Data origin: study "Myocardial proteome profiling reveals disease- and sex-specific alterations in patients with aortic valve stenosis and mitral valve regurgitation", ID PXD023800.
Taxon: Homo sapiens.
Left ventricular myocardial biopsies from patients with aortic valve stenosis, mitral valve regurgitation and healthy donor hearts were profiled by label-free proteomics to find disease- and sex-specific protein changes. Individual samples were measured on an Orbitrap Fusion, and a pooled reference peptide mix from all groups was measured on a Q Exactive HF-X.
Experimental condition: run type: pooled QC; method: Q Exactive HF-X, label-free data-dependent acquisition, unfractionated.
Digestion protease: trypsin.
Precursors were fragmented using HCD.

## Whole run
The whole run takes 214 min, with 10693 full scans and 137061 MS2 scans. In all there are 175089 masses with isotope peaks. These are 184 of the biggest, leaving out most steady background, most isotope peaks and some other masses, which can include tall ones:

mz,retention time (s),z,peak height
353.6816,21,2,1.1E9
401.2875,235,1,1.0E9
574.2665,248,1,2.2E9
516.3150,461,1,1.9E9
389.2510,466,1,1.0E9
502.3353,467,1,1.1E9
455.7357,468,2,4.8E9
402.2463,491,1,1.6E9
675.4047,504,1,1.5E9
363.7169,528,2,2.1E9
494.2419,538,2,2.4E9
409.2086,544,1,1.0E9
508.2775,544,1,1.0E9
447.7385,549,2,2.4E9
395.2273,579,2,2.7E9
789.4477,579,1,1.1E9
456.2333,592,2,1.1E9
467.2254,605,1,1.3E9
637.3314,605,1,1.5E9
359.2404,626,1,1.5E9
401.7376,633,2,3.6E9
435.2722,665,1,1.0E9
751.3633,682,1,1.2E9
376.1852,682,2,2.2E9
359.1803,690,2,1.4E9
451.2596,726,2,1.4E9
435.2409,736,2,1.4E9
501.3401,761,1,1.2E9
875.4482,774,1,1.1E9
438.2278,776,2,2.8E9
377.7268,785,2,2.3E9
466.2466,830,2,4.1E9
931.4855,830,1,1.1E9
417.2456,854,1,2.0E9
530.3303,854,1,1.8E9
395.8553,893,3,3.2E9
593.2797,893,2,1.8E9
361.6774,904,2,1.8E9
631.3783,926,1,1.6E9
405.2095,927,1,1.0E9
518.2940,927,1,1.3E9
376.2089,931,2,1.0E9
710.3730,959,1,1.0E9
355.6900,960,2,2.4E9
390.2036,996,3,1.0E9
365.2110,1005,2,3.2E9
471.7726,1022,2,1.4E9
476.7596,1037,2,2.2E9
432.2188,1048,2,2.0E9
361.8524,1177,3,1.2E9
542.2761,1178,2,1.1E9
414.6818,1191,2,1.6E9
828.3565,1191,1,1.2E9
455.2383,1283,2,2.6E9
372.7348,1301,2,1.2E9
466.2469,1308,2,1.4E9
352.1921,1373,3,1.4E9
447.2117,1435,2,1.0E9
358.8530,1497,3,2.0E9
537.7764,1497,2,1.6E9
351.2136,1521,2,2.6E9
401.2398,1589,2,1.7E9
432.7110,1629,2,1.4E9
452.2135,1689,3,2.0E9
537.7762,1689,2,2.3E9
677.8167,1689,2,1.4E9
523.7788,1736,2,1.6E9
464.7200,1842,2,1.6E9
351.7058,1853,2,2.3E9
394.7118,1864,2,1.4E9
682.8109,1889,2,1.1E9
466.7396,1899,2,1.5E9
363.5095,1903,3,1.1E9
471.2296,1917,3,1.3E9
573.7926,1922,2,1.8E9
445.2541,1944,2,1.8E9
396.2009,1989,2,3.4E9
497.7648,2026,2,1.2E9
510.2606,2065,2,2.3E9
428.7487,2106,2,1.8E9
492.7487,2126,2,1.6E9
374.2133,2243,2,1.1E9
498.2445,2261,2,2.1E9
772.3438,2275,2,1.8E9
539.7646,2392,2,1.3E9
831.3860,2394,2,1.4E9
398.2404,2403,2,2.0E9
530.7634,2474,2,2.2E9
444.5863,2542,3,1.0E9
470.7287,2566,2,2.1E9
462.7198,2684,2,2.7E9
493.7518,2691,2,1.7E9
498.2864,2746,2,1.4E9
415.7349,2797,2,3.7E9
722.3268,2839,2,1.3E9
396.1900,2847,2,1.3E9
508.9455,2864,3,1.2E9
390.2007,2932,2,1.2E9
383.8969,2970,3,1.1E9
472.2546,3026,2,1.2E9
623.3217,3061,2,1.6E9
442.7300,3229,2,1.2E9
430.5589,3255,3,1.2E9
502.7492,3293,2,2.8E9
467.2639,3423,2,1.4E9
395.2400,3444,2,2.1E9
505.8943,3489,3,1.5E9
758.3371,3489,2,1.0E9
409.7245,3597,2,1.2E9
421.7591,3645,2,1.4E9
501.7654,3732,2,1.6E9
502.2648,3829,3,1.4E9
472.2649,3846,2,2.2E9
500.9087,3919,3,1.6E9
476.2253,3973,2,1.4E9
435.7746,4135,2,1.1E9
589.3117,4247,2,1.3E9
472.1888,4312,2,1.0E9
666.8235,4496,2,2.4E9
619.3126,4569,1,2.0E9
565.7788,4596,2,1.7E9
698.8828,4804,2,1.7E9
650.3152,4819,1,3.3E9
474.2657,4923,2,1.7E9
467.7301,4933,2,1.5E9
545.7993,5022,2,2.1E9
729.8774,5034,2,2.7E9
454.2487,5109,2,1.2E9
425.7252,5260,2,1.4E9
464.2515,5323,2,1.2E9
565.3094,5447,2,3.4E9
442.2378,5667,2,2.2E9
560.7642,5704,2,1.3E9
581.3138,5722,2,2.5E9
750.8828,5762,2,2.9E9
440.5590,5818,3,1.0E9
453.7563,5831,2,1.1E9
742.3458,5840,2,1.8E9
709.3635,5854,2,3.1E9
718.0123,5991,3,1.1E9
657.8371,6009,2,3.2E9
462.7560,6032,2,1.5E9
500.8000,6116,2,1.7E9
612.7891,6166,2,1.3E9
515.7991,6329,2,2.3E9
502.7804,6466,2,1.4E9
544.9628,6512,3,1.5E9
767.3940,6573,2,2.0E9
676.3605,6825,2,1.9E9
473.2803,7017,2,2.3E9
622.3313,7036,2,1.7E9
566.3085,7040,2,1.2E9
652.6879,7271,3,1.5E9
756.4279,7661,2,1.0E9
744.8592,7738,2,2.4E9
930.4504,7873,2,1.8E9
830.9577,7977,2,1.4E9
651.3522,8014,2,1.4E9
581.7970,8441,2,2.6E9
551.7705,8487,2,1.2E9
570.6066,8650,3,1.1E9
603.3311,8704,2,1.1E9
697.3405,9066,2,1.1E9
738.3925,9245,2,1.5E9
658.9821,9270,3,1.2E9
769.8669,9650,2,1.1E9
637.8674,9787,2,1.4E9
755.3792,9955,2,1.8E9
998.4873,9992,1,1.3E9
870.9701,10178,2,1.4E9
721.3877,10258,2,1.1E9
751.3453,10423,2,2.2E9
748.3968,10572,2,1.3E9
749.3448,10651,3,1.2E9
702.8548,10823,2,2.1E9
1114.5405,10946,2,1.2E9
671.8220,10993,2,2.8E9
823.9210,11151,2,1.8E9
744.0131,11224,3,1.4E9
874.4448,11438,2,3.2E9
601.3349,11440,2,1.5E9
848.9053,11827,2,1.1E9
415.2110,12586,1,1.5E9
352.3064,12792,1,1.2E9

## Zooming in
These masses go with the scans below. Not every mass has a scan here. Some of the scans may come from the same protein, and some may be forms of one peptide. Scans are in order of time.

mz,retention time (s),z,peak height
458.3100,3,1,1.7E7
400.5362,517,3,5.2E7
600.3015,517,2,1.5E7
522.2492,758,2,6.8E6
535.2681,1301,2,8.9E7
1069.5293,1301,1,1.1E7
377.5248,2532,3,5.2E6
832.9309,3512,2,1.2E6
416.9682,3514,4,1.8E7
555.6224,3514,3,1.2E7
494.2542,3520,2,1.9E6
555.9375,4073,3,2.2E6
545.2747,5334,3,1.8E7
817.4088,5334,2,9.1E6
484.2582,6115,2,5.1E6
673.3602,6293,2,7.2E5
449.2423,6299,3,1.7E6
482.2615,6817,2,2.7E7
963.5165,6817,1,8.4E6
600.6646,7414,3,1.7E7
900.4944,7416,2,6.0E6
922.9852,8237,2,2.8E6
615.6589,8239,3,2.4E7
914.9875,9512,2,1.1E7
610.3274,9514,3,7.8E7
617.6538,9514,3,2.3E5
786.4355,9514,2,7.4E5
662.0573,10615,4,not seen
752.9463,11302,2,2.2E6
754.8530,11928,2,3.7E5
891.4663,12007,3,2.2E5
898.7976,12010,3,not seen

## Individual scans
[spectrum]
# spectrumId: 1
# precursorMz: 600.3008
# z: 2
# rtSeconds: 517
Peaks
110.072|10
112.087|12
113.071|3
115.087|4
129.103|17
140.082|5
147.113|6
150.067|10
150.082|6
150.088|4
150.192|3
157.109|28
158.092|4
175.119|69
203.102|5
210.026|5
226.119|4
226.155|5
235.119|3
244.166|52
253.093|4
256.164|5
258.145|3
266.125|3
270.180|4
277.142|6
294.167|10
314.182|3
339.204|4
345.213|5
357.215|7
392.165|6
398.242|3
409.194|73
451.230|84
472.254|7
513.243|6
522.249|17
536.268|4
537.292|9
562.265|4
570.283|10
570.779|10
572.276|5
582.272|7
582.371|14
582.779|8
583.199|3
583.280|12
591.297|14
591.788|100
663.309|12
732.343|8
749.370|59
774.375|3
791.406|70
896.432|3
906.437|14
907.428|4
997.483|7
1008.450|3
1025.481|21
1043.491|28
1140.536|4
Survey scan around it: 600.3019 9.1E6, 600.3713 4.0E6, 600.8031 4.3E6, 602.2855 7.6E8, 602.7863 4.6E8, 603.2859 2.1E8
Interpreted peaks: 175.12 is y1+ +R, 451.23 is y3+ +FE, 663.31 is y5+ +PD, 791.41 is y6+ +K, 906.44 is y7+ +D, 1043.49 is y8+ +H, 522.25 is y8++, 294.17 is b2+ +RH, 409.19 is b3+ +D, 537.29 is b4+ +K, 749.37 is b6+ +PD, 896.43 is b7+ +F, 1025.48 is b8+ +E, 513.24 is b8++, 157.11 is y1-H2O+, 158.09 is y1-NH3+, 774.38 is y6-NH3+, 277.14 is b2-NH3+, 392.17 is b3-NH3+, 732.34 is b6-NH3+, 1008.45 is b8-NH3+, 997.48 is a8+, 591.30 is p-H2O++, 591.79 is p-NH3++, 226.16 is internal KP, 253.09 is internal HD, 110.07 is imm(H), 112.09 is imm(R-NH3)
Candidates: {"RHDKPDFER": 0.99}

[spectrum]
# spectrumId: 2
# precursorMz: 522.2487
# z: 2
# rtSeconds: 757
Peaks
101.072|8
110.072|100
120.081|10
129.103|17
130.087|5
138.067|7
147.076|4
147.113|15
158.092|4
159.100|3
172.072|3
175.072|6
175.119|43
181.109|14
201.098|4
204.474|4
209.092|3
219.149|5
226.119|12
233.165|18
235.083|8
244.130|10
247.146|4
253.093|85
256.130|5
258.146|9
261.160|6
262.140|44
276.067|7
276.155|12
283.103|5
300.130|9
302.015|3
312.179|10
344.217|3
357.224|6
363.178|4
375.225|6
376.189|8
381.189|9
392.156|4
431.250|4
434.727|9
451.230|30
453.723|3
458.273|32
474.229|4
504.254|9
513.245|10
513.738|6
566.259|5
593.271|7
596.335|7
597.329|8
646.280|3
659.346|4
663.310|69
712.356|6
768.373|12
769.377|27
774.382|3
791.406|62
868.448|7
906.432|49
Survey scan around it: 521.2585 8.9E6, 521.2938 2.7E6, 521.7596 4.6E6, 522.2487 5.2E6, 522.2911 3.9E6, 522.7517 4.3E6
Relative to scan 1, the neutral mass is about 156.10 Da lighter. Shared peaks include that scan's y1+, y3+, y5+, y6+ and y7+. Moved by the same mass: that scan's b3+ to 253.09 (b2+ here), b4+ to 381.19 (b3+ here), b6+ to 593.27 (b5+ here).
Interpreted peaks: 175.12 is y1+ +R, 451.23 is y3+ +FE, 566.26 is y4+ +D, 663.31 is y5+ +P, 791.41 is y6+ +K, 906.43 is y7+ +D, 453.72 is y7++, 253.09 is b2+ +HD, 381.19 is b3+ +K, 593.27 is b5+ +PD, 158.09 is y1-NH3+, 646.28 is y5-NH3+, 774.38 is y6-NH3+, 235.08 is b2-H2O+, 363.18 is b3-H2O+, 513.25 is p-H2O++, 513.74 is p-NH3++, 244.13 is internal DK, 110.07 is imm(H), 120.08 is imm(F)
Candidates: {"HDKPDFER": 0.99}

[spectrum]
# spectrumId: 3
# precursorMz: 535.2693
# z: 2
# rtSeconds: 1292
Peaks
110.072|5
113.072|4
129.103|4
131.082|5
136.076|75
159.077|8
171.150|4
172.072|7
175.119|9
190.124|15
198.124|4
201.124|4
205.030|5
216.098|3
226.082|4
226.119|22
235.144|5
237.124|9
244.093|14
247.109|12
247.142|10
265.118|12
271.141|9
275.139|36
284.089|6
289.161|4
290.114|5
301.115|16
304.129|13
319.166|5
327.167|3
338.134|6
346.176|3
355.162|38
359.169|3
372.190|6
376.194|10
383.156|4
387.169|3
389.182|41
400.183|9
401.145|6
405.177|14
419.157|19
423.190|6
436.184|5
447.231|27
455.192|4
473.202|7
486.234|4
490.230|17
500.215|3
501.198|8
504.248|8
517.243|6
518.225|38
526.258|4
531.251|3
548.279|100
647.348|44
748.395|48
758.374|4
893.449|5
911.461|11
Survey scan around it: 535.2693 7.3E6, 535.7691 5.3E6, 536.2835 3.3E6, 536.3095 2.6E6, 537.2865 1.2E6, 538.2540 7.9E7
Interpreted peaks: 175.12 is y1+ +R, 289.16 is y2+ +N, 376.19 is y3+ +S, 447.23 is y4+ +A, 548.28 is y5+ +T, 647.35 is y6+ +V, 748.40 is y7+ +T, 911.46 is y8+ +Y, 159.08 is b2+ +GT, 423.19 is b4+ +YT, 359.17 is y3-NH3+, 531.25 is y5-NH3+, 893.45 is y8-H2O+, 304.13 is b3-H2O+, 405.18 is b4-H2O+, 504.25 is b5-H2O+, 131.08 is a2+, 526.26 is p-H2O++, 201.12 is internal TV, 237.12 is internal TY-CO, 247.11 is internal TY-H2O, 265.12 is internal TY, 136.08 is imm(Y)
Candidates: {"GTYTVTASNR": 0.99}

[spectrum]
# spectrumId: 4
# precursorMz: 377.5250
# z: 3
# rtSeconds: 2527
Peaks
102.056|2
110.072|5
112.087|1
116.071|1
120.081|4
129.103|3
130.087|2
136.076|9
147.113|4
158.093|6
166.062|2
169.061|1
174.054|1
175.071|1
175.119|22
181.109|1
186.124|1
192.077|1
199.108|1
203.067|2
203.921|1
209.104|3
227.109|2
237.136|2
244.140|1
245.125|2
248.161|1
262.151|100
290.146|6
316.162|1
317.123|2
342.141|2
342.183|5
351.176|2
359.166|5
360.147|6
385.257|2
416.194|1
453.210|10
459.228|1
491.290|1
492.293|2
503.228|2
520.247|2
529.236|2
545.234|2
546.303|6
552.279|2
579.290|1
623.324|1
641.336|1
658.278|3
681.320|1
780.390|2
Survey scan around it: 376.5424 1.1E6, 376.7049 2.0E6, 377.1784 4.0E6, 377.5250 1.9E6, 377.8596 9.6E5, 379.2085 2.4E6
Interpreted peaks: 175.12 is y1+ +R, 290.15 is y2+ +D, 453.21 is y3+ +Y, 227.11 is y3++, 552.28 is y4+ +V, 681.32 is y5+ +E, 780.39 is y6+ +V, 459.23 is y7++ +H, 351.18 is b3+ +NVH, 579.29 is b5+ +VE, 158.09 is y1-NH3+, 186.12 is a2+, 102.06 is imm(E), 110.07 is imm(H), 112.09 is imm(R-NH3), 136.08 is imm(Y)
Candidates: {"NVHVEVYDR": 0.99}

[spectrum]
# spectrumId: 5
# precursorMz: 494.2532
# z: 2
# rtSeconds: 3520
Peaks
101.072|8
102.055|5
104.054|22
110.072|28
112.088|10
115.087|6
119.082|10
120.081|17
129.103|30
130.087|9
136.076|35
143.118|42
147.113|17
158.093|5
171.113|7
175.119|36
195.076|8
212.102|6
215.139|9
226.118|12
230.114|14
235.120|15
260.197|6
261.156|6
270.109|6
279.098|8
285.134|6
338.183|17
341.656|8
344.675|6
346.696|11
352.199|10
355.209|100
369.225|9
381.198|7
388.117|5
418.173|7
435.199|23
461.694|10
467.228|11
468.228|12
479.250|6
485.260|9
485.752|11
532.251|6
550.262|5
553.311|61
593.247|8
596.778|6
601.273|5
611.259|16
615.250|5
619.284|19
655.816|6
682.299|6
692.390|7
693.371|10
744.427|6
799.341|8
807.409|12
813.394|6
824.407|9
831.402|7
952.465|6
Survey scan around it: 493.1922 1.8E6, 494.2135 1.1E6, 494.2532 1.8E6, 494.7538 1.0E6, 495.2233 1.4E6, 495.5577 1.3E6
Interpreted peaks: 175.12 is y1+ +R, 369.23 is y3+ +PP, 553.31 is y5+ +PS, 355.21 is y6++ +R, 279.10 is b2+ +YD, 435.20 is b3+ +R, 532.25 is b4+ +P, 619.28 is b5+ +S, 813.39 is b7+ +PP, 158.09 is y1-NH3+, 352.20 is y3-NH3+, 692.39 is y6-NH3+, 346.70 is y6-NH3++, 807.41 is y7-NH3+, 418.17 is b3-NH3+, 601.27 is b5-H2O+, 112.09 is imm(R-NH3), 136.08 is imm(Y)
Candidates: {"YDRPSPPR": 0.98}

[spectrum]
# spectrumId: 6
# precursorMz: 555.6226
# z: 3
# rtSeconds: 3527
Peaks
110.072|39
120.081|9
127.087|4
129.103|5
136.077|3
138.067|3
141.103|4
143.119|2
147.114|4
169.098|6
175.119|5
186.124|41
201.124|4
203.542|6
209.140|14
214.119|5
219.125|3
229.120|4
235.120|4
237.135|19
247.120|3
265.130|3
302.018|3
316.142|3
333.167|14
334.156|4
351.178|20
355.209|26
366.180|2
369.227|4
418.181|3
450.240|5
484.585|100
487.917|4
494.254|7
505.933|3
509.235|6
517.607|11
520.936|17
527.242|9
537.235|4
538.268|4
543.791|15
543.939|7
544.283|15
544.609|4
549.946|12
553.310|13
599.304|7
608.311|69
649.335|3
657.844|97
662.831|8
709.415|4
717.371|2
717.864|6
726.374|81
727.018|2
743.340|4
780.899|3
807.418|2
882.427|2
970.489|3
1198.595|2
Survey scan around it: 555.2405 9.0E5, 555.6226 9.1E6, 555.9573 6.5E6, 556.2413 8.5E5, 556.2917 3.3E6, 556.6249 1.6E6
Against scan 4, the neutral mass is about 534.29 Da heavier. Recurring here: that scan's b3+ and y1+. Moved by the same mass, divided by the ion's charge: scan 4's y3++ to 494.25 (y8++ here), y7++ to 726.37 (y12++ here).
Interpreted peaks: 175.12 is y1+ +R, 369.23 is y3+ +PP, 553.31 is y5+ +PS, 709.42 is y6+ +R, 355.21 is y6++, 494.25 is y8++ +YD, 543.79 is y9++ +V, 608.31 is y10++ +E, 657.84 is y11++ +V, 726.37 is y12++ +H, 484.59 is y12+++, 517.61 is y13+++ +V, 214.12 is b2+ +NV, 351.18 is b3+ +H, 807.42 is y7-NH3+, 1198.60 is y10-NH3+, 599.30 is y10-H2O++, 649.34 is y11-NH3++, 717.37 is y12-H2O++, 717.86 is y12-NH3++, 333.17 is b3-H2O+, 186.12 is a2+, 549.95 is p-NH3+++, 201.12 is internal VE-CO, 209.14 is internal VH-CO, 229.12 is internal VE, 237.14 is internal VH, 366.18 is internal HVE, 110.07 is imm(H), 136.08 is imm(Y)
Candidates: {"NVHVEVYDRPSPPR": 0.99}

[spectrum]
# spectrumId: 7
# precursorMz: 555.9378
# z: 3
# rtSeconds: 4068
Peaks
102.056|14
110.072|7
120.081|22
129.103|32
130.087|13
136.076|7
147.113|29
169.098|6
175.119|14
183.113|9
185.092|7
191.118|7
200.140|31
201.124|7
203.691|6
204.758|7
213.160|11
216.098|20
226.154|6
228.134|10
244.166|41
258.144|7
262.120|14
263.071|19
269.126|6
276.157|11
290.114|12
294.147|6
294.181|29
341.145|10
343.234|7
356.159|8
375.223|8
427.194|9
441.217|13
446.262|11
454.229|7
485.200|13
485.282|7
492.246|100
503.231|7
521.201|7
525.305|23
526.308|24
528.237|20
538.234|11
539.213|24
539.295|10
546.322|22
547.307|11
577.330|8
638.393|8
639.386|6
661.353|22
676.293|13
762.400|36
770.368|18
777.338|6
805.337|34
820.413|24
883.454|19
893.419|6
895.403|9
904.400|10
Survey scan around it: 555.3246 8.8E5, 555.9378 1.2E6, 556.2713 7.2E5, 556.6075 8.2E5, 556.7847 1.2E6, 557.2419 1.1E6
Interpreted peaks: 147.11 is y1+ +K, 276.16 is y2+ +E, 375.22 is y3+ +V, 446.26 is y4+ +A, 547.31 is y5+ +T, 661.35 is y6+ +N, 762.40 is y7+ +T, 200.14 is b2+ +KA, 676.29 is b5+ +EW(+31.99)E, 805.34 is b6+ +E, 904.40 is b7+ +V, 503.23 is b8++ +T, 129.10 is y1-H2O+, 130.09 is y1-NH3+, 258.14 is y2-H2O+, 183.11 is b2-NH3+, 777.34 is a6+, 102.06 is imm(E)
Candidates: {"KAEW(+31.99)EEVTNTAVEK": 0.85}

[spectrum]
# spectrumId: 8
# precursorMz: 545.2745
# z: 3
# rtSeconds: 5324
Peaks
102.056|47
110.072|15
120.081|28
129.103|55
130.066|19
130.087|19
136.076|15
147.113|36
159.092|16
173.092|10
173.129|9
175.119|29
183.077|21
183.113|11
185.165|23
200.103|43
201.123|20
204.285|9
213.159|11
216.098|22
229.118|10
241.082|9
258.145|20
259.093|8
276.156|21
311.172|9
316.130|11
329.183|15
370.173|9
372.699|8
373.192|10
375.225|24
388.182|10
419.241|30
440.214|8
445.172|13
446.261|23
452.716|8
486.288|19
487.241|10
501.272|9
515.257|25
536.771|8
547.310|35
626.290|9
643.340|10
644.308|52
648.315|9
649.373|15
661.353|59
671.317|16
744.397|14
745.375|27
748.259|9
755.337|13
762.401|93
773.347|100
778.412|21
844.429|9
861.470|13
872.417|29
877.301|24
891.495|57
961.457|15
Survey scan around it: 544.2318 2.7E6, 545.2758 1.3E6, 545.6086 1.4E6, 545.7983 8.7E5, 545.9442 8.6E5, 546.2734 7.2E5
Against scan 7, this peptide measures about 31.99 Da lighter. The peaks in common include that scan's y1+, y2+, y3+, y4+, y5+, y6+ and y7+. Shifted by that mass, divided by the ion's charge: scan 7's b5+ to 644.31, b6+ to 773.35, b7+ to 872.42, b8++ to 487.24.
Interpreted peaks: 147.11 is y1+ +K, 276.16 is y2+ +E, 375.23 is y3+ +V, 446.26 is y4+ +A, 547.31 is y5+ +T, 661.35 is y6+ +N, 762.40 is y7+ +T, 861.47 is y8+ +V, 329.18 is b3+ +KAE, 515.26 is b4+ +W, 644.31 is b5+ +E, 773.35 is b6+ +E, 872.42 is b7+ +V, 487.24 is b8++ +T, 129.10 is y1-H2O+, 130.09 is y1-NH3+, 258.15 is y2-H2O+, 130.07 is y2-NH3++, 643.34 is y6-H2O+, 744.40 is y7-H2O+, 745.38 is y7-NH3+, 372.70 is y7-H2O++, 373.19 is y7-NH3++, 183.11 is b2-NH3+, 311.17 is b3-H2O+, 626.29 is b5-H2O+, 755.34 is b6-H2O+, 671.32 is b12-NH3++, 173.09 is internal TA, 173.13 is internal VT-CO, 201.12 is internal VT, 216.10 is internal TN, 229.12 is internal EV, 241.08 is internal EE-H2O, 259.09 is internal EE, 316.13 is internal EW, 388.18 is internal TNTA, 445.17 is internal EWE, 102.06 is imm(E), 159.09 is imm(W)
Candidates: {"KAEWEEVTNTAVEK": 0.99}

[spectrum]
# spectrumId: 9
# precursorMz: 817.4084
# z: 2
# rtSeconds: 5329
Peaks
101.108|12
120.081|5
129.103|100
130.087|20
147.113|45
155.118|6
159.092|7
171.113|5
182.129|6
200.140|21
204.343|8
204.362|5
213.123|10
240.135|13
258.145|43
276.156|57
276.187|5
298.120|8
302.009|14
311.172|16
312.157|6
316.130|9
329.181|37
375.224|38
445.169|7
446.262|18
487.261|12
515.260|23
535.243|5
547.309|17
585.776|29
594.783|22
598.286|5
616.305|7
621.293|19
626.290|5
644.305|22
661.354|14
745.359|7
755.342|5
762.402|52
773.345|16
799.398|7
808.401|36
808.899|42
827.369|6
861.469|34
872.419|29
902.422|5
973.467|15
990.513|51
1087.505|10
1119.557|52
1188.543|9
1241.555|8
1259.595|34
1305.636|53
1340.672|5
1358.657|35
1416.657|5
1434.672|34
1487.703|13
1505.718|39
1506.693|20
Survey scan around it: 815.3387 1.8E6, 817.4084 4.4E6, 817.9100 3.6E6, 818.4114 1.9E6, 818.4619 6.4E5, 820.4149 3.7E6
The same neutral mass as scan 8, at another charge and at about the same time. The peaks in common include scan 8's y1+, y2+, y3+, y4+, y5+, y6+, y7+ and y8+.
Interpreted peaks: 147.11 is y1+ +K, 276.16 is y2+ +E, 375.22 is y3+ +V, 446.26 is y4+ +A, 547.31 is y5+ +T, 661.35 is y6+ +N, 762.40 is y7+ +T, 861.47 is y8+ +V, 990.51 is y9+ +E, 1119.56 is y10+ +E, 1305.64 is y11+ +W, 1434.67 is y12+ +E, 1505.72 is y13+ +A, 200.14 is b2+ +KA, 329.18 is b3+ +E, 515.26 is b4+ +W, 644.31 is b5+ +E, 773.35 is b6+ +E, 872.42 is b7+ +V, 973.47 is b8+ +T, 1087.51 is b9+ +N, 1188.54 is b10+ +T, 594.78 is b10++, 1259.60 is b11+ +A, 1358.66 is b12+ +V, 1487.70 is b13+ +E, 129.10 is y1-H2O+, 130.09 is y1-NH3+, 258.15 is y2-H2O+, 1416.66 is y12-H2O+, 182.13 is b2-H2O+, 311.17 is b3-H2O+, 312.16 is b3-NH3+, 626.29 is b5-H2O+, 755.34 is b6-H2O+, 585.78 is b10-H2O++, 621.29 is b11-H2O++, 101.11 is a1+, 616.31 is a5+, 808.40 is p-H2O++, 808.90 is p-NH3++, 171.11 is internal AV, 298.12 is internal EW-H2O, 316.13 is internal EW, 445.17 is internal EWE, 159.09 is imm(W)
Candidates: {"KAEWEEVTNTAVEK": 0.99}

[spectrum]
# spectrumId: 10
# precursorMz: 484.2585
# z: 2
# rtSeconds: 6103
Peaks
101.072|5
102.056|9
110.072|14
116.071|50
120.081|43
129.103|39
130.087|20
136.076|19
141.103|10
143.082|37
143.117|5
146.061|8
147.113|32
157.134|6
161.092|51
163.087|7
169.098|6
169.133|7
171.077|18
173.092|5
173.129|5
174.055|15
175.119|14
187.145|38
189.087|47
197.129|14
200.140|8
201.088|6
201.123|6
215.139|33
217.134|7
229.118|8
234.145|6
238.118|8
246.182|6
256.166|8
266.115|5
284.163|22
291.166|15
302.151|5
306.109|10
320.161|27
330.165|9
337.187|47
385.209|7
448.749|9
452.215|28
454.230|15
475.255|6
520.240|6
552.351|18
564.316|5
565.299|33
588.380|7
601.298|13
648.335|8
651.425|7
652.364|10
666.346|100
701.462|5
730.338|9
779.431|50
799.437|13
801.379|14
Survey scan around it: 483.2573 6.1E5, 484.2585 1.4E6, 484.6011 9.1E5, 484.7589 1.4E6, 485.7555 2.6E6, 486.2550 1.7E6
Interpreted peaks: 147.11 is y1+ +K, 337.19 is y2+ +W(+3.99), 452.22 is y3+ +D, 565.30 is y4+ +L, 666.35 is y5+ +T, 779.43 is y6+ +I, 189.09 is b2+ +ST, 129.10 is y1-H2O+, 130.09 is y1-NH3+, 320.16 is y2-NH3+, 648.34 is y5-H2O+, 171.08 is b2-H2O+, 284.16 is b3-H2O+, 385.21 is b4-H2O+, 161.09 is a2+, 475.26 is p-H2O++, 187.15 is internal TI-CO, 197.13 is internal TI-H2O, 201.12 is internal LD-CO, 215.14 is internal TI, 229.12 is internal LD, 306.11 is internal DW(+3.99), 330.17 is internal TLD, 520.24 is internal TLDW(+3.99)
Candidates: {"STITLDW(+3.99)K": 0.90}

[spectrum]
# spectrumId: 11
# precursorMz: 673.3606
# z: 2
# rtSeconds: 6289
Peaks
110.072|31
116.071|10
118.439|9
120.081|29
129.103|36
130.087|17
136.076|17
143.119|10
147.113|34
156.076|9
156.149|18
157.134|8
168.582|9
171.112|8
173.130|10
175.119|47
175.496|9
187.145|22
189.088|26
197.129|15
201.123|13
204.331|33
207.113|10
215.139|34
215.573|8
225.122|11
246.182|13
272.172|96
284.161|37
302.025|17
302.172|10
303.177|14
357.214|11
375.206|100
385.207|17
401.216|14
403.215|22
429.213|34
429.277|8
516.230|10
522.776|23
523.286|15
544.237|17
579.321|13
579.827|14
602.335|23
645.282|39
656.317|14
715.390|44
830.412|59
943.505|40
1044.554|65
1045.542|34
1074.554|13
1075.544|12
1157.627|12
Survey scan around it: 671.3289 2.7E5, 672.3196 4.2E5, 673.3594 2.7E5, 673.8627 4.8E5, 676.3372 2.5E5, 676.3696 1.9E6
Relative to scan 10, the neutral mass is about 378.20 Da heavier. Shared peaks include that scan's b2+. Moved by the same mass: that scan's y2+ to 715.39 (y5+ here), y3+ to 830.41 (y6+ here), y4+ to 943.51 (y7+ here), y5+ to 1044.55 (y8+ here), y6+ to 1157.63 (y9+ here).
Interpreted peaks: 175.12 is y1+ +R, 272.17 is y2+ +P, 401.22 is y3+ +E, 715.39 is y5+ +WK, 830.41 is y6+ +D, 943.51 is y7+ +L, 1044.55 is y8+ +T, 522.78 is y8++, 1157.63 is y9+ +I, 579.32 is y9++, 189.09 is b2+ +ST, 302.17 is b3+ +I, 403.22 is b4+ +T, 1074.55 is b9+, 284.16 is b3-H2O+, 385.21 is b4-H2O+, 187.15 is internal TI-CO, 197.13 is internal TI-H2O, 215.14 is internal TI, 579.83 is y9++ iso1
Candidates: {"STITLDWKEPR": 0.99}

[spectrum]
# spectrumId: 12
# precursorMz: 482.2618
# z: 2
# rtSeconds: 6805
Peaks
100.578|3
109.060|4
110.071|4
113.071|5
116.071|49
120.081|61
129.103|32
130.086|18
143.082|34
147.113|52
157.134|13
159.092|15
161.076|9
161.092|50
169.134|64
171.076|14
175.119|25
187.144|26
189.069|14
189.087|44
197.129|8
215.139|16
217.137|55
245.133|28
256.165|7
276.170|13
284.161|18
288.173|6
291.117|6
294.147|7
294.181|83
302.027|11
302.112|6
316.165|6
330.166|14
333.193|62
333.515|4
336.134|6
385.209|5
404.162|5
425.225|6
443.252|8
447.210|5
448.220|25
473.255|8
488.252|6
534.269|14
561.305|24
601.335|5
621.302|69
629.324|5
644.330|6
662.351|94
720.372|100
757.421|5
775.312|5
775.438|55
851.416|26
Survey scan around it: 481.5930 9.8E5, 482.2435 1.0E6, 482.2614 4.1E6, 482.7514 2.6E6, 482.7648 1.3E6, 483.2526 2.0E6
Compared with scan 10, the neutral mass is about 3.99 Da lighter. The peaks in common include that scan's b2+ and y1+. Moved by the same mass: that scan's y2+ to 333.19, y3+ to 448.22, y4+ to 561.31, y5+ to 662.35, y6+ to 775.44.
Interpreted peaks: 147.11 is y1+ +K, 333.19 is y2+ +W, 448.22 is y3+ +D, 561.31 is y4+ +L, 662.35 is y5+ +T, 775.44 is y6+ +I, 189.09 is b2+ +ST, 129.10 is y1-H2O+, 130.09 is y1-NH3+, 316.17 is y2-NH3+, 757.42 is y6-H2O+, 171.08 is b2-H2O+, 284.16 is b3-H2O+, 385.21 is b4-H2O+, 161.09 is a2+, 473.26 is p-H2O++, 330.17 is internal TLD, 443.25 is internal ITLD, 159.09 is imm(W)
Candidates: {"STITLDWK": 0.99}
Apparently also in the isolation window: LMVSMLDR (2+, m/z 482.75): 175.12 is y1+, 245.13 is b2+, 534.27 is y4+, 621.30 is y5+, 720.37 is y6+, 851.42 is y7+

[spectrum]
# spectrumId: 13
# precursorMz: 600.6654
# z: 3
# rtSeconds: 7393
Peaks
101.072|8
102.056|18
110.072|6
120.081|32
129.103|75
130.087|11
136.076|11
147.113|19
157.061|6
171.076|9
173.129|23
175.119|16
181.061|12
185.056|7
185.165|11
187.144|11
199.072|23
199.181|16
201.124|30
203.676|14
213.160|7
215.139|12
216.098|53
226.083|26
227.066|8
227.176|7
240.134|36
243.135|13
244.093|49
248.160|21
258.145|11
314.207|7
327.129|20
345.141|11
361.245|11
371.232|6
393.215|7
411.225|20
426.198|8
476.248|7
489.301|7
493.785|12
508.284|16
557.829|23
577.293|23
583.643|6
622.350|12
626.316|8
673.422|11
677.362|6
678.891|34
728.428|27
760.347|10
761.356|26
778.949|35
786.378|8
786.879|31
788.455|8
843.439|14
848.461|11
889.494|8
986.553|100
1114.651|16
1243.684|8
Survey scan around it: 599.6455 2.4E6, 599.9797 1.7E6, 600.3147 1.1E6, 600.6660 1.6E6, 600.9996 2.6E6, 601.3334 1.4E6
Interpreted peaks: 147.11 is y1+ +K, 248.16 is y2+ +T, 361.25 is y3+ +I, 489.30 is y4+ +Q, 673.42 is y6+ +AL, 788.46 is y7+ +D, 889.49 is y8+ +T, 986.55 is y9+ +P, 493.79 is y9++, 1114.65 is y10+ +K, 557.83 is y10++, 1243.68 is y11+ +E, 622.35 is y11++, 678.89 is y12++ +I, 728.43 is y13++ +V, 778.95 is y14++ +T, 244.09 is b2+ +NE, 345.14 is b3+ +T, 129.10 is y1-H2O+, 130.09 is y1-NH3+, 226.08 is b2-H2O+, 227.07 is b2-NH3+, 327.13 is b3-H2O+, 426.20 is b4-H2O+, 216.10 is a2+, 173.13 is internal TV-CO, 185.17 is internal VI-CO, 187.14 is internal IT-CO, 201.12 is internal TV, 213.16 is internal VI, 215.14 is internal IT, 240.13 is internal EK-H2O, 243.14 is internal IE, 258.15 is internal EK, 314.21 is internal TVI, 371.23 is internal IEK, 626.32 is internal PTDALQ, 101.07 is imm(Q), 102.06 is imm(E)
Candidates: {"NETVIEKPTDALQITK": 0.99}

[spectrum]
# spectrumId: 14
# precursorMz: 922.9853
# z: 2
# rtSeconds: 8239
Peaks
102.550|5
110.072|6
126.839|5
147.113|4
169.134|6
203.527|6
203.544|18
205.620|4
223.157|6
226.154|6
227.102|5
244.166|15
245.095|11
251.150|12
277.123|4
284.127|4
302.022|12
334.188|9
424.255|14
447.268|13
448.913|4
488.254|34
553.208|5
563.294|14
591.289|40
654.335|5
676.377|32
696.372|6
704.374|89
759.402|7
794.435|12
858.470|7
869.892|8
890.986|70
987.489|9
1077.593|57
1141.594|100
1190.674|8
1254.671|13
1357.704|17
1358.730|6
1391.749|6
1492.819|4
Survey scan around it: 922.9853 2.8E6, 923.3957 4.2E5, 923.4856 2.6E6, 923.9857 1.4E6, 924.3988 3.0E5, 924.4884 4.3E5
Interpreted peaks: 147.11 is y1+ +K, 244.17 is y2+ +P, 488.25 is y4+ +PM(+15.99), 759.40 is y7+ +TGL, 858.47 is y8+ +V, 1141.59 is y11+ +PAD, 1254.67 is y12+ +I, 1391.75 is y13+ +H, 696.37 is y13++, 794.44 is y15++ +PV, 591.29 is b6+, 704.37 is b7+ +I, 987.49 is b10+ +PAD, 1357.70 is b14+, 226.15 is y2-H2O+, 424.26 is y4-CH4SO+, 1077.59 is y11-CH4SO+, 1190.67 is y12-CH4SO+, 563.29 is a6+, 676.38 is a7+, 890.99 is p-CH4SO++, 223.16 is internal HI-CO, 227.10 is internal EP, 245.10 is internal PM(+15.99), 251.15 is internal HI, 334.19 is internal PVH, 110.07 is imm(H)
Candidates: {"AGEPVHIPADVTGLPM(+15.99)PK": 0.99}

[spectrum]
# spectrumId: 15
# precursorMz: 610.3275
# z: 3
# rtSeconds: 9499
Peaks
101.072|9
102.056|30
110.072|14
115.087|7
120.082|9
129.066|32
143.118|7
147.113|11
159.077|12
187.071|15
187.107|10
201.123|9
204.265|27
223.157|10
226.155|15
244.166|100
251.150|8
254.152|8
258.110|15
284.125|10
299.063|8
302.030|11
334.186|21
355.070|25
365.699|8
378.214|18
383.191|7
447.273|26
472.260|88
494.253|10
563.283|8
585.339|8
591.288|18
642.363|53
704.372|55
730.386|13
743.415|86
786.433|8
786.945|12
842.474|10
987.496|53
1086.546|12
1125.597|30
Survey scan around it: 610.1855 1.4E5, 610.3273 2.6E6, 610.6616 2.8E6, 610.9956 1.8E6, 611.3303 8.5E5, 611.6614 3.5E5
Relative to scan 14, the neutral mass is about 16.00 Da lighter. Shared peaks include scan 14's b6+, b7+, b10+, y1+ and y2+. Moved by the same mass, divided by the ion's charge: that scan's y4+ to 472.26, y7+ to 743.42, y8+ to 842.47, y11+ to 1125.60, y15++ to 786.43.
Interpreted peaks: 147.11 is y1+ +K, 244.17 is y2+ +P, 472.26 is y4+ +PM, 585.34 is y5+ +L, 642.36 is y6+ +G, 743.42 is y7+ +T, 842.47 is y8+ +V, 1125.60 is y11+ +PAD, 786.43 is y15++, 129.07 is b2+ +AG, 258.11 is b3+ +E, 591.29 is b6+ +PVH, 704.37 is b7+ +I, 987.50 is b10+ +PAD, 494.25 is b10++, 1086.55 is b11+ +V, 226.16 is y2-H2O+, 101.07 is a2+, 159.08 is internal TG, 187.07 is internal GE, 201.12 is internal VT, 223.16 is internal HI-CO, 251.15 is internal HI, 284.13 is internal GEP, 334.19 is internal PVH, 383.19 is internal GEPV, 447.27 is internal PVHI, 102.06 is imm(E), 110.07 is imm(H)
Candidates: {"AGEPVHIPADVTGLPMPK": 0.99}

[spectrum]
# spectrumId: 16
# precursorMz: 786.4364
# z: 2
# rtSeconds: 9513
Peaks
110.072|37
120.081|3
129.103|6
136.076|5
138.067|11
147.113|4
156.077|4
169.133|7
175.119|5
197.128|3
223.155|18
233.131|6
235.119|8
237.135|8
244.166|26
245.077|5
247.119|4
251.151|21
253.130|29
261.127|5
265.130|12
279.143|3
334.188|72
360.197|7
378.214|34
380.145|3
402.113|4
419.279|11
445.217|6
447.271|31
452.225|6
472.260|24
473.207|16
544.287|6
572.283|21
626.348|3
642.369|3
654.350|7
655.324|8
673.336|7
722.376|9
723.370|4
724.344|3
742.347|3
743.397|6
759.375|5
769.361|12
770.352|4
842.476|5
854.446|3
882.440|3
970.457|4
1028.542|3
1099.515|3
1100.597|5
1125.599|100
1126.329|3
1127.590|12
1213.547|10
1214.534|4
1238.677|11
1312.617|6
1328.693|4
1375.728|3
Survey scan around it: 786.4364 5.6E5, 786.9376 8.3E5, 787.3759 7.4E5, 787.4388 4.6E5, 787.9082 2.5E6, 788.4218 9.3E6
Compared with scan 15, this peptide measures about 257.10 Da lighter. The two peak together, so the shorter may have broken off the longer in the ion source. The peaks in common include that scan's y1+, y2+, y4+, y6+, y8+ and y11+. Shifted by that mass: that scan's b6+ to 334.19 (b3+ here), b7+ to 447.27 (b4+ here).
Interpreted peaks: 147.11 is y1+ +K, 244.17 is y2+ +P, 472.26 is y4+ +PM, 642.37 is y6+ +GL, 842.48 is y8+ +VT, 1028.54 is y10+ +AD, 1125.60 is y11+ +P, 1238.68 is y12+ +I, 1375.73 is y13+ +H, 197.13 is b2+ +PV, 334.19 is b3+ +H, 447.27 is b4+ +I, 1100.60 is b11+, 1328.69 is b13+ +PM, 129.10 is y1-H2O+, 169.13 is a2+, 419.28 is a4+, 223.16 is internal HI-CO, 237.14 is internal VH, 251.15 is internal HI, 110.07 is imm(H)
Candidates: {"PVHIPADVTGLPMPK": 0.99}

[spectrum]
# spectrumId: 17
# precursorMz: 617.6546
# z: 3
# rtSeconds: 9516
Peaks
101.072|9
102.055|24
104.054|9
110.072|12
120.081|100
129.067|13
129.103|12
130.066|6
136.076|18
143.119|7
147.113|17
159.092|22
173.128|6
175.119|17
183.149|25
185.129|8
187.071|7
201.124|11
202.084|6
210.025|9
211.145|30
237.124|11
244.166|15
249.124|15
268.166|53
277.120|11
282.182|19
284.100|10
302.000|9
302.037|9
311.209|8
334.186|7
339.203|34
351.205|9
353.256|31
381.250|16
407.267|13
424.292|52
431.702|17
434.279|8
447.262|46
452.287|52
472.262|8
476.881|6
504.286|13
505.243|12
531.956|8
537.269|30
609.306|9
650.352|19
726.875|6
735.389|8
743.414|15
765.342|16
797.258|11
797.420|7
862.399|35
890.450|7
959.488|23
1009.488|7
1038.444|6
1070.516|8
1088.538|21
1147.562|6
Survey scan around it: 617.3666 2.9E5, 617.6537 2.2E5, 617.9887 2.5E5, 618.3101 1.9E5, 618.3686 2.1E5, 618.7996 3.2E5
Interpreted peaks: 147.11 is y1+ +K, 244.17 is y2+ +P, 472.26 is y4+ +PM, 743.41 is y7+ +TGL, 1147.56 is y11+, 797.42 is y15++, 531.96 is y15+++, 890.45 is y17++ +GE, 129.07 is b2+ +AG, 1009.49 is b10+, 505.24 is b10++, 129.10 is y1-H2O+, 101.07 is a2+, 102.06 is imm(E), 104.05 is imm(M), 110.07 is imm(H)
Candidates: {"AGEPVHIPADVTGLPMPK with a sodium ion in place of a proton (+21.982 Da); the site is not settled": 0.40}

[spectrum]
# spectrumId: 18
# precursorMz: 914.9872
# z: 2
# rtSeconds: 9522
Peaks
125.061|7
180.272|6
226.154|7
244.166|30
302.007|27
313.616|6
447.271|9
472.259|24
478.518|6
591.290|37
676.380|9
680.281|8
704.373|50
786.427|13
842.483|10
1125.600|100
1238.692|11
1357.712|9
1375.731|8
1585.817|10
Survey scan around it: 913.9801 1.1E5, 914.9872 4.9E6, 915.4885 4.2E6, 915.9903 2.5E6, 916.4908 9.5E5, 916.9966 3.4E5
Same neutral mass as scan 15, in a different charge state and at about the same time. Recurring here: that scan's b6+, b7+, y2+, y4+, y8+, y11+ and y15++.
Interpreted peaks: 244.17 is y2+ +PK, 472.26 is y4+ +PM, 842.48 is y8+, 1125.60 is y11+ +PAD, 1238.69 is y12+ +I, 1375.73 is y13+ +H, 786.43 is y15++ +PV, 591.29 is b6+, 704.37 is b7+ +I, 1357.71 is b14+, 1585.82 is b16+ +PM, 226.15 is y2-H2O+, 676.38 is a7+, 447.27 is internal PVHI
Candidates: {"AGEPVHIPADVTGLPMPK": 0.90}

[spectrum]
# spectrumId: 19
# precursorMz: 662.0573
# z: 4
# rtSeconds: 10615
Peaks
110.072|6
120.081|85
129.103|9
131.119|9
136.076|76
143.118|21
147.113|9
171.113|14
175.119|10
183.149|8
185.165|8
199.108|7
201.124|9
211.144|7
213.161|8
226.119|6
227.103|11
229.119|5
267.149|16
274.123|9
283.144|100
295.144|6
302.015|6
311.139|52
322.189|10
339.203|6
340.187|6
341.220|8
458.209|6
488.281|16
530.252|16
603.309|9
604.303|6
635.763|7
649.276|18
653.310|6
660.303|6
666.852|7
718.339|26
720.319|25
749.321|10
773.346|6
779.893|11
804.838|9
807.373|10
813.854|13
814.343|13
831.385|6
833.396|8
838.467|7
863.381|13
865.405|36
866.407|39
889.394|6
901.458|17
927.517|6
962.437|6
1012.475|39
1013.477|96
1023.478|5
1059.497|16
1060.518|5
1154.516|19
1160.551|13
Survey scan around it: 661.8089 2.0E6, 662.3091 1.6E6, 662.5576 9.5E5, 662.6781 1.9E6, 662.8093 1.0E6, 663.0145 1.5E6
Interpreted peaks: 175.12 is y1+ +R, 322.19 is y2+ +F, 226.12 is y3++ +E, 889.39 is y6+ +QM(+15.99)Y, 635.76 is y9++ +DEH, 749.32 is y11++ +NL, 813.85 is y12++ +E, 863.38 is y13++ +V, 274.12 is b2+ +LC(+57.02), 660.30 is b6+, 807.37 is b7+ +F, 804.84 is y12-H2O++, 831.39 is y13-CH4SO++, 110.07 is imm(H), 120.08 is imm(F), 136.08 is imm(Y)
Candidates: {"LC(+57.02)PTTSFLVENLDEHQM(+15.99)YEFR": 0.99}

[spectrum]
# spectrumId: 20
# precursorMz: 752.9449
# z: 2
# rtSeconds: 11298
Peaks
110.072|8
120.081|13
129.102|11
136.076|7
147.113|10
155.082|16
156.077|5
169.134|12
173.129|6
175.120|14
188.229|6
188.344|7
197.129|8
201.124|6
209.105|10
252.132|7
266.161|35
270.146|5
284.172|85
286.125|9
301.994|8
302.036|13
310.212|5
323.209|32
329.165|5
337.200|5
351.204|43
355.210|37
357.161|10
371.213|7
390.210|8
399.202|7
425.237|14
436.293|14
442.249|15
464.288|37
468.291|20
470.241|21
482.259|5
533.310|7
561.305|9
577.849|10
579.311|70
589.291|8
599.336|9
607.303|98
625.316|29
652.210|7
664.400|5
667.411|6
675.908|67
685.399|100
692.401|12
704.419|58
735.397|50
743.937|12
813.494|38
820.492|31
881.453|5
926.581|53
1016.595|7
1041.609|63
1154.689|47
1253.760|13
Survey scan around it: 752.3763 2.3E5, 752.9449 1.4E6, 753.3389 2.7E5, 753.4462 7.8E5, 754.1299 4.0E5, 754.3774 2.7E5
Interpreted peaks: 175.12 is y1+ +R, 390.21 is y3+ +TN, 685.40 is y6+ +PVV, 813.49 is y7+ +K, 926.58 is y8+ +L, 1041.61 is y9+ +D, 1154.69 is y10+ +L, 577.85 is y10++, 1253.76 is y11+ +V, 675.91 is y12++ +P, 704.42 is y13++ +G, 155.08 is b2+ +PG, 252.13 is b3+ +P, 351.20 is b4+ +V, 464.29 is b5+ +L, 579.31 is b6+ +D, 692.40 is b7+ +L, 820.49 is b8+ +K, 561.31 is b6-H2O+, 323.21 is a4+, 436.29 is a5+, 664.40 is a7+, 743.94 is p-H2O++, 169.13 is internal PV-CO, 173.13 is internal VT-CO, 197.13 is internal PV, 201.12 is internal VT, 310.21 is internal PVL, 425.24 is internal PVLD
Candidates: {"PGPVLDLKPVVTNR": 0.99}

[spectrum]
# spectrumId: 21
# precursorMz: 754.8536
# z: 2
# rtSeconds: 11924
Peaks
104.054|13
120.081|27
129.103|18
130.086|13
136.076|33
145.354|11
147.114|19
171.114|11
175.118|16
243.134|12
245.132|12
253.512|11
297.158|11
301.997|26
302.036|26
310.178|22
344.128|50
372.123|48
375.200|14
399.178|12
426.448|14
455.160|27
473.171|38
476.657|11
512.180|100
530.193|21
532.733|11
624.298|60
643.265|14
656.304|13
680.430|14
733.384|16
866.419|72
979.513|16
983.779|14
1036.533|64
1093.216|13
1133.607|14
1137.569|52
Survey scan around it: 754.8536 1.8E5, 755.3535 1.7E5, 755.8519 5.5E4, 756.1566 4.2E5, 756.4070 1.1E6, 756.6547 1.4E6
Interpreted peaks: 147.11 is y1+ +K, 310.18 is y2+ +Y, 624.30 is y5+ +GQE, 866.42 is y7+ +LE, 979.51 is y8+ +L, 1036.53 is y9+ +G, 1137.57 is y10+ +T, 372.12 is b3+ +C(+39.99)DI, 473.17 is b4+ +T, 530.19 is b5+ +G, 643.27 is b6+ +L, 129.10 is y1-H2O+, 130.09 is y1-NH3+, 455.16 is b4-H2O+, 512.18 is b5-H2O+, 344.13 is a3+, 171.11 is internal GL, 243.13 is internal LE, 136.08 is imm(Y)
Candidates: {"C(+39.99)DITGLLEGQEYK": 0.70}

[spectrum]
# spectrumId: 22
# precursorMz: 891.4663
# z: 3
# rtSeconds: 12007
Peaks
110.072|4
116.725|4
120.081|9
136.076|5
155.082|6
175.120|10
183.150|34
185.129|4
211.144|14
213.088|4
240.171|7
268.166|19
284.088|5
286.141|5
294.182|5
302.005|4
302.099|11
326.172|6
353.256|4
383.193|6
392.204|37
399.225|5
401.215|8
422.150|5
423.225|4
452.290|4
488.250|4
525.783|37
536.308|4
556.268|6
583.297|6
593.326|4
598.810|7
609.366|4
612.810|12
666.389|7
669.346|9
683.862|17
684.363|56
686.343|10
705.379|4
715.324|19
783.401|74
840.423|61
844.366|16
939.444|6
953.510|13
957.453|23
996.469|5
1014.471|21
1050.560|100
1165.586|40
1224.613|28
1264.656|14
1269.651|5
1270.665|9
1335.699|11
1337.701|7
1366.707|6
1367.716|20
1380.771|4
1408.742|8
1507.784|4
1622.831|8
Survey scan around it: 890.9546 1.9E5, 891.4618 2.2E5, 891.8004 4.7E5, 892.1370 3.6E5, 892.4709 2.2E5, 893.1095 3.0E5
Interpreted peaks: 175.12 is y1+ +R, 401.22 is y3+ +PE, 488.25 is y4+ +S, 686.34 is y6+ +PT, 783.40 is y7+ +P, 392.20 is y7++, 840.42 is y8+ +G, 953.51 is y9+ +L, 1050.56 is y10+ +P, 525.78 is y10++, 1165.59 is y11+ +D, 583.30 is y11++, 1264.66 is y12+ +V, 1335.70 is y13+ +A, 422.15 is b4+, 715.32 is b7+ +PPV, 844.37 is b8+ +E, 957.45 is b9+ +I, 1014.47 is b10+ +G, 1224.61 is b12+ +PI, 1337.70 is b13+ +L, 1408.74 is b14+ +A, 1622.83 is b16+ +VD, 939.44 is b9-H2O+, 996.47 is b10-H2O+, 155.08 is internal GP, 183.15 is internal PI-CO, 185.13 is internal LA, 211.14 is internal PI, 213.09 is internal DP, 268.17 is internal IGP, 286.14 is internal AVD, 294.18 is internal PPV, 326.17 is internal PVE, 383.19 is internal AVDP, 399.23 is internal VEIG, 423.23 is internal PPVE, 536.31 is internal PPVEI, 593.33 is internal PPVEIG, 609.37 is internal PILAVD, 120.08 is imm(F)
Candidates: {"FGC(+57.02)GPPVEIGPILAVDPLGPPTSPER": 0.99}

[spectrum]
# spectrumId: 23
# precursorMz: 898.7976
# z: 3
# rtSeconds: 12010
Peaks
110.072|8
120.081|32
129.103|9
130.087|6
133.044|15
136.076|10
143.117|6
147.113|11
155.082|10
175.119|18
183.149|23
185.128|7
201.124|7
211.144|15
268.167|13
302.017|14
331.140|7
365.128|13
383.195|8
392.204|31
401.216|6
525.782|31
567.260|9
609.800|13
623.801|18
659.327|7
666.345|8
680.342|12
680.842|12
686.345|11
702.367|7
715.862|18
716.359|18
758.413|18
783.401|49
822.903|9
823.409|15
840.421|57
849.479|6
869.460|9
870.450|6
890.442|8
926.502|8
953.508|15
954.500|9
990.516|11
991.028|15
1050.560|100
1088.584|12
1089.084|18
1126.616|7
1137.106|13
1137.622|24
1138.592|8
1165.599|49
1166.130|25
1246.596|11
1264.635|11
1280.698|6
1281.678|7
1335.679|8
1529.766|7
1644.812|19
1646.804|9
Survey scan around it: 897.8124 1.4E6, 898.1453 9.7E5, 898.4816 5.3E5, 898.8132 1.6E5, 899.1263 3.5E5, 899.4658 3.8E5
Compared with scan 22, the neutral mass is about 21.99 Da heavier. Shared peaks include scan 22's y7++, y8+, y9+, y10+, y10++, y11+, y12+ and y13+. Shifted by that mass: scan 22's b12+ to 1246.60, b16+ to 1644.81.
Interpreted peaks: 175.12 is y1+ +R, 401.22 is y3+ +PE, 686.35 is y6+ +PTS, 783.40 is y7+ +P, 392.20 is y7++, 840.42 is y8+ +G, 953.51 is y9+ +L, 1050.56 is y10+ +P, 525.78 is y10++, 1165.60 is y11+ +D, 1264.64 is y12+ +V, 1335.68 is y13+ +A, 990.52 is y19++, 1088.58 is y21++ +PV, 1137.11 is y22++ +P, 365.13 is b3+ +FGC(+57.02), 1246.60 is b12+, 1529.77 is b15+ +LAV, 1644.81 is b16+ +D, 383.20 is y7-H2O++, 823.41 is y8-NH3+, 849.48 is y17-H2O++, 155.08 is internal GP, 183.15 is internal PI-CO, 185.13 is internal LA, 211.14 is internal PI, 268.17 is internal IGP, 120.08 is imm(F), 133.04 is imm(C(cam)), 1089.08 is y21++ iso1
Candidates: {"FGC(+57.02)GPPVEIGPILAVDPLGPPTSPER + a sodium ion in place of a proton (+21.982 Da) (site open)": 0.90}

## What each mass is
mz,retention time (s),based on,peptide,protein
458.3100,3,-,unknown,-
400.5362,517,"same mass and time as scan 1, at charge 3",RHDKPDFER,TTN
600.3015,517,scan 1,RHDKPDFER,TTN
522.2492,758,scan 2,HDKPDFER,TTN
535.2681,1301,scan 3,GTYTVTASNR,TTN
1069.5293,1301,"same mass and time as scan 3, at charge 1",GTYTVTASNR,TTN
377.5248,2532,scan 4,NVHVEVYDR,TTN
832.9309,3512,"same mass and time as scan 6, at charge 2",NVHVEVYDRPSPPR,TTN
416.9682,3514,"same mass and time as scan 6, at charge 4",NVHVEVYDRPSPPR,TTN
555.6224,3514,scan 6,NVHVEVYDRPSPPR,TTN
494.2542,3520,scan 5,YDRPSPPR,TTN
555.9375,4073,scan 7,KAEW(+31.99)EEVTNTAVEK,TTN
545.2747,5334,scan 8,KAEWEEVTNTAVEK,TTN
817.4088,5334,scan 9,KAEWEEVTNTAVEK,TTN
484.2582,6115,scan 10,STITLDW(+3.99)K,TTN
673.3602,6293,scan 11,STITLDWKEPR,TTN
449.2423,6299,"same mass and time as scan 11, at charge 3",STITLDWKEPR,TTN
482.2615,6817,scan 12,STITLDWK,TTN
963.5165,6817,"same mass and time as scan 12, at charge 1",STITLDWK,TTN
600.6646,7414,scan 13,NETVIEKPTDALQITK,TTN
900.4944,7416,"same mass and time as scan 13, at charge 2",NETVIEKPTDALQITK,TTN
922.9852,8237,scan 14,AGEPVHIPADVTGLPM(+15.99)PK,TTN
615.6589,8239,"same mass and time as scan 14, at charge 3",AGEPVHIPADVTGLPM(+15.99)PK,TTN
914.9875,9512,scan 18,AGEPVHIPADVTGLPMPK,TTN
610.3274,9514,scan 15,AGEPVHIPADVTGLPMPK,TTN
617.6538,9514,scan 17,"AGEPVHIPADVTGLPMPK, carrying a sodium ion in place of a proton (+21.982 Da) at an undetermined site (only a guess)","TTN, if the peptide is right"
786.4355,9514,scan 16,PVHIPADVTGLPMPK,TTN
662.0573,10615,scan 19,LC(+57.02)PTTSFLVENLDEHQM(+15.99)YEFR,TTN
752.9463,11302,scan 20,PGPVLDLKPVVTNR,TTN
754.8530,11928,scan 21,C(+39.99)DITGLLEGQEYK (uncertain),"TTN, if the peptide is right"
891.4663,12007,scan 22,FGC(+57.02)GPPVEIGPILAVDPLGPPTSPER,TTN
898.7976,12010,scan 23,FGC(+57.02)GPPVEIGPILAVDPLGPPTSPER with a sodium ion in place of a proton (+21.982 Da); the site is not settled,TTN

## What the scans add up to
- Scans 1, 2, 3, 4, 5, 6, 7, 8, 9, 10, 11, 12, 13, 14, 15, 16, 18, 19, 20, 22 and 23: 15 peptides of Titin (TTN, Q8WZ42). These scans cover residues 16124-16137, 16202-16227, 16236-16246, 16262-16270, 16275-16295, 16339-16356, 16362-16377, 16400-16409, 16416-16429 and 16470-16483 of its 34350 residues. Scans 17 and 21 may belong here too.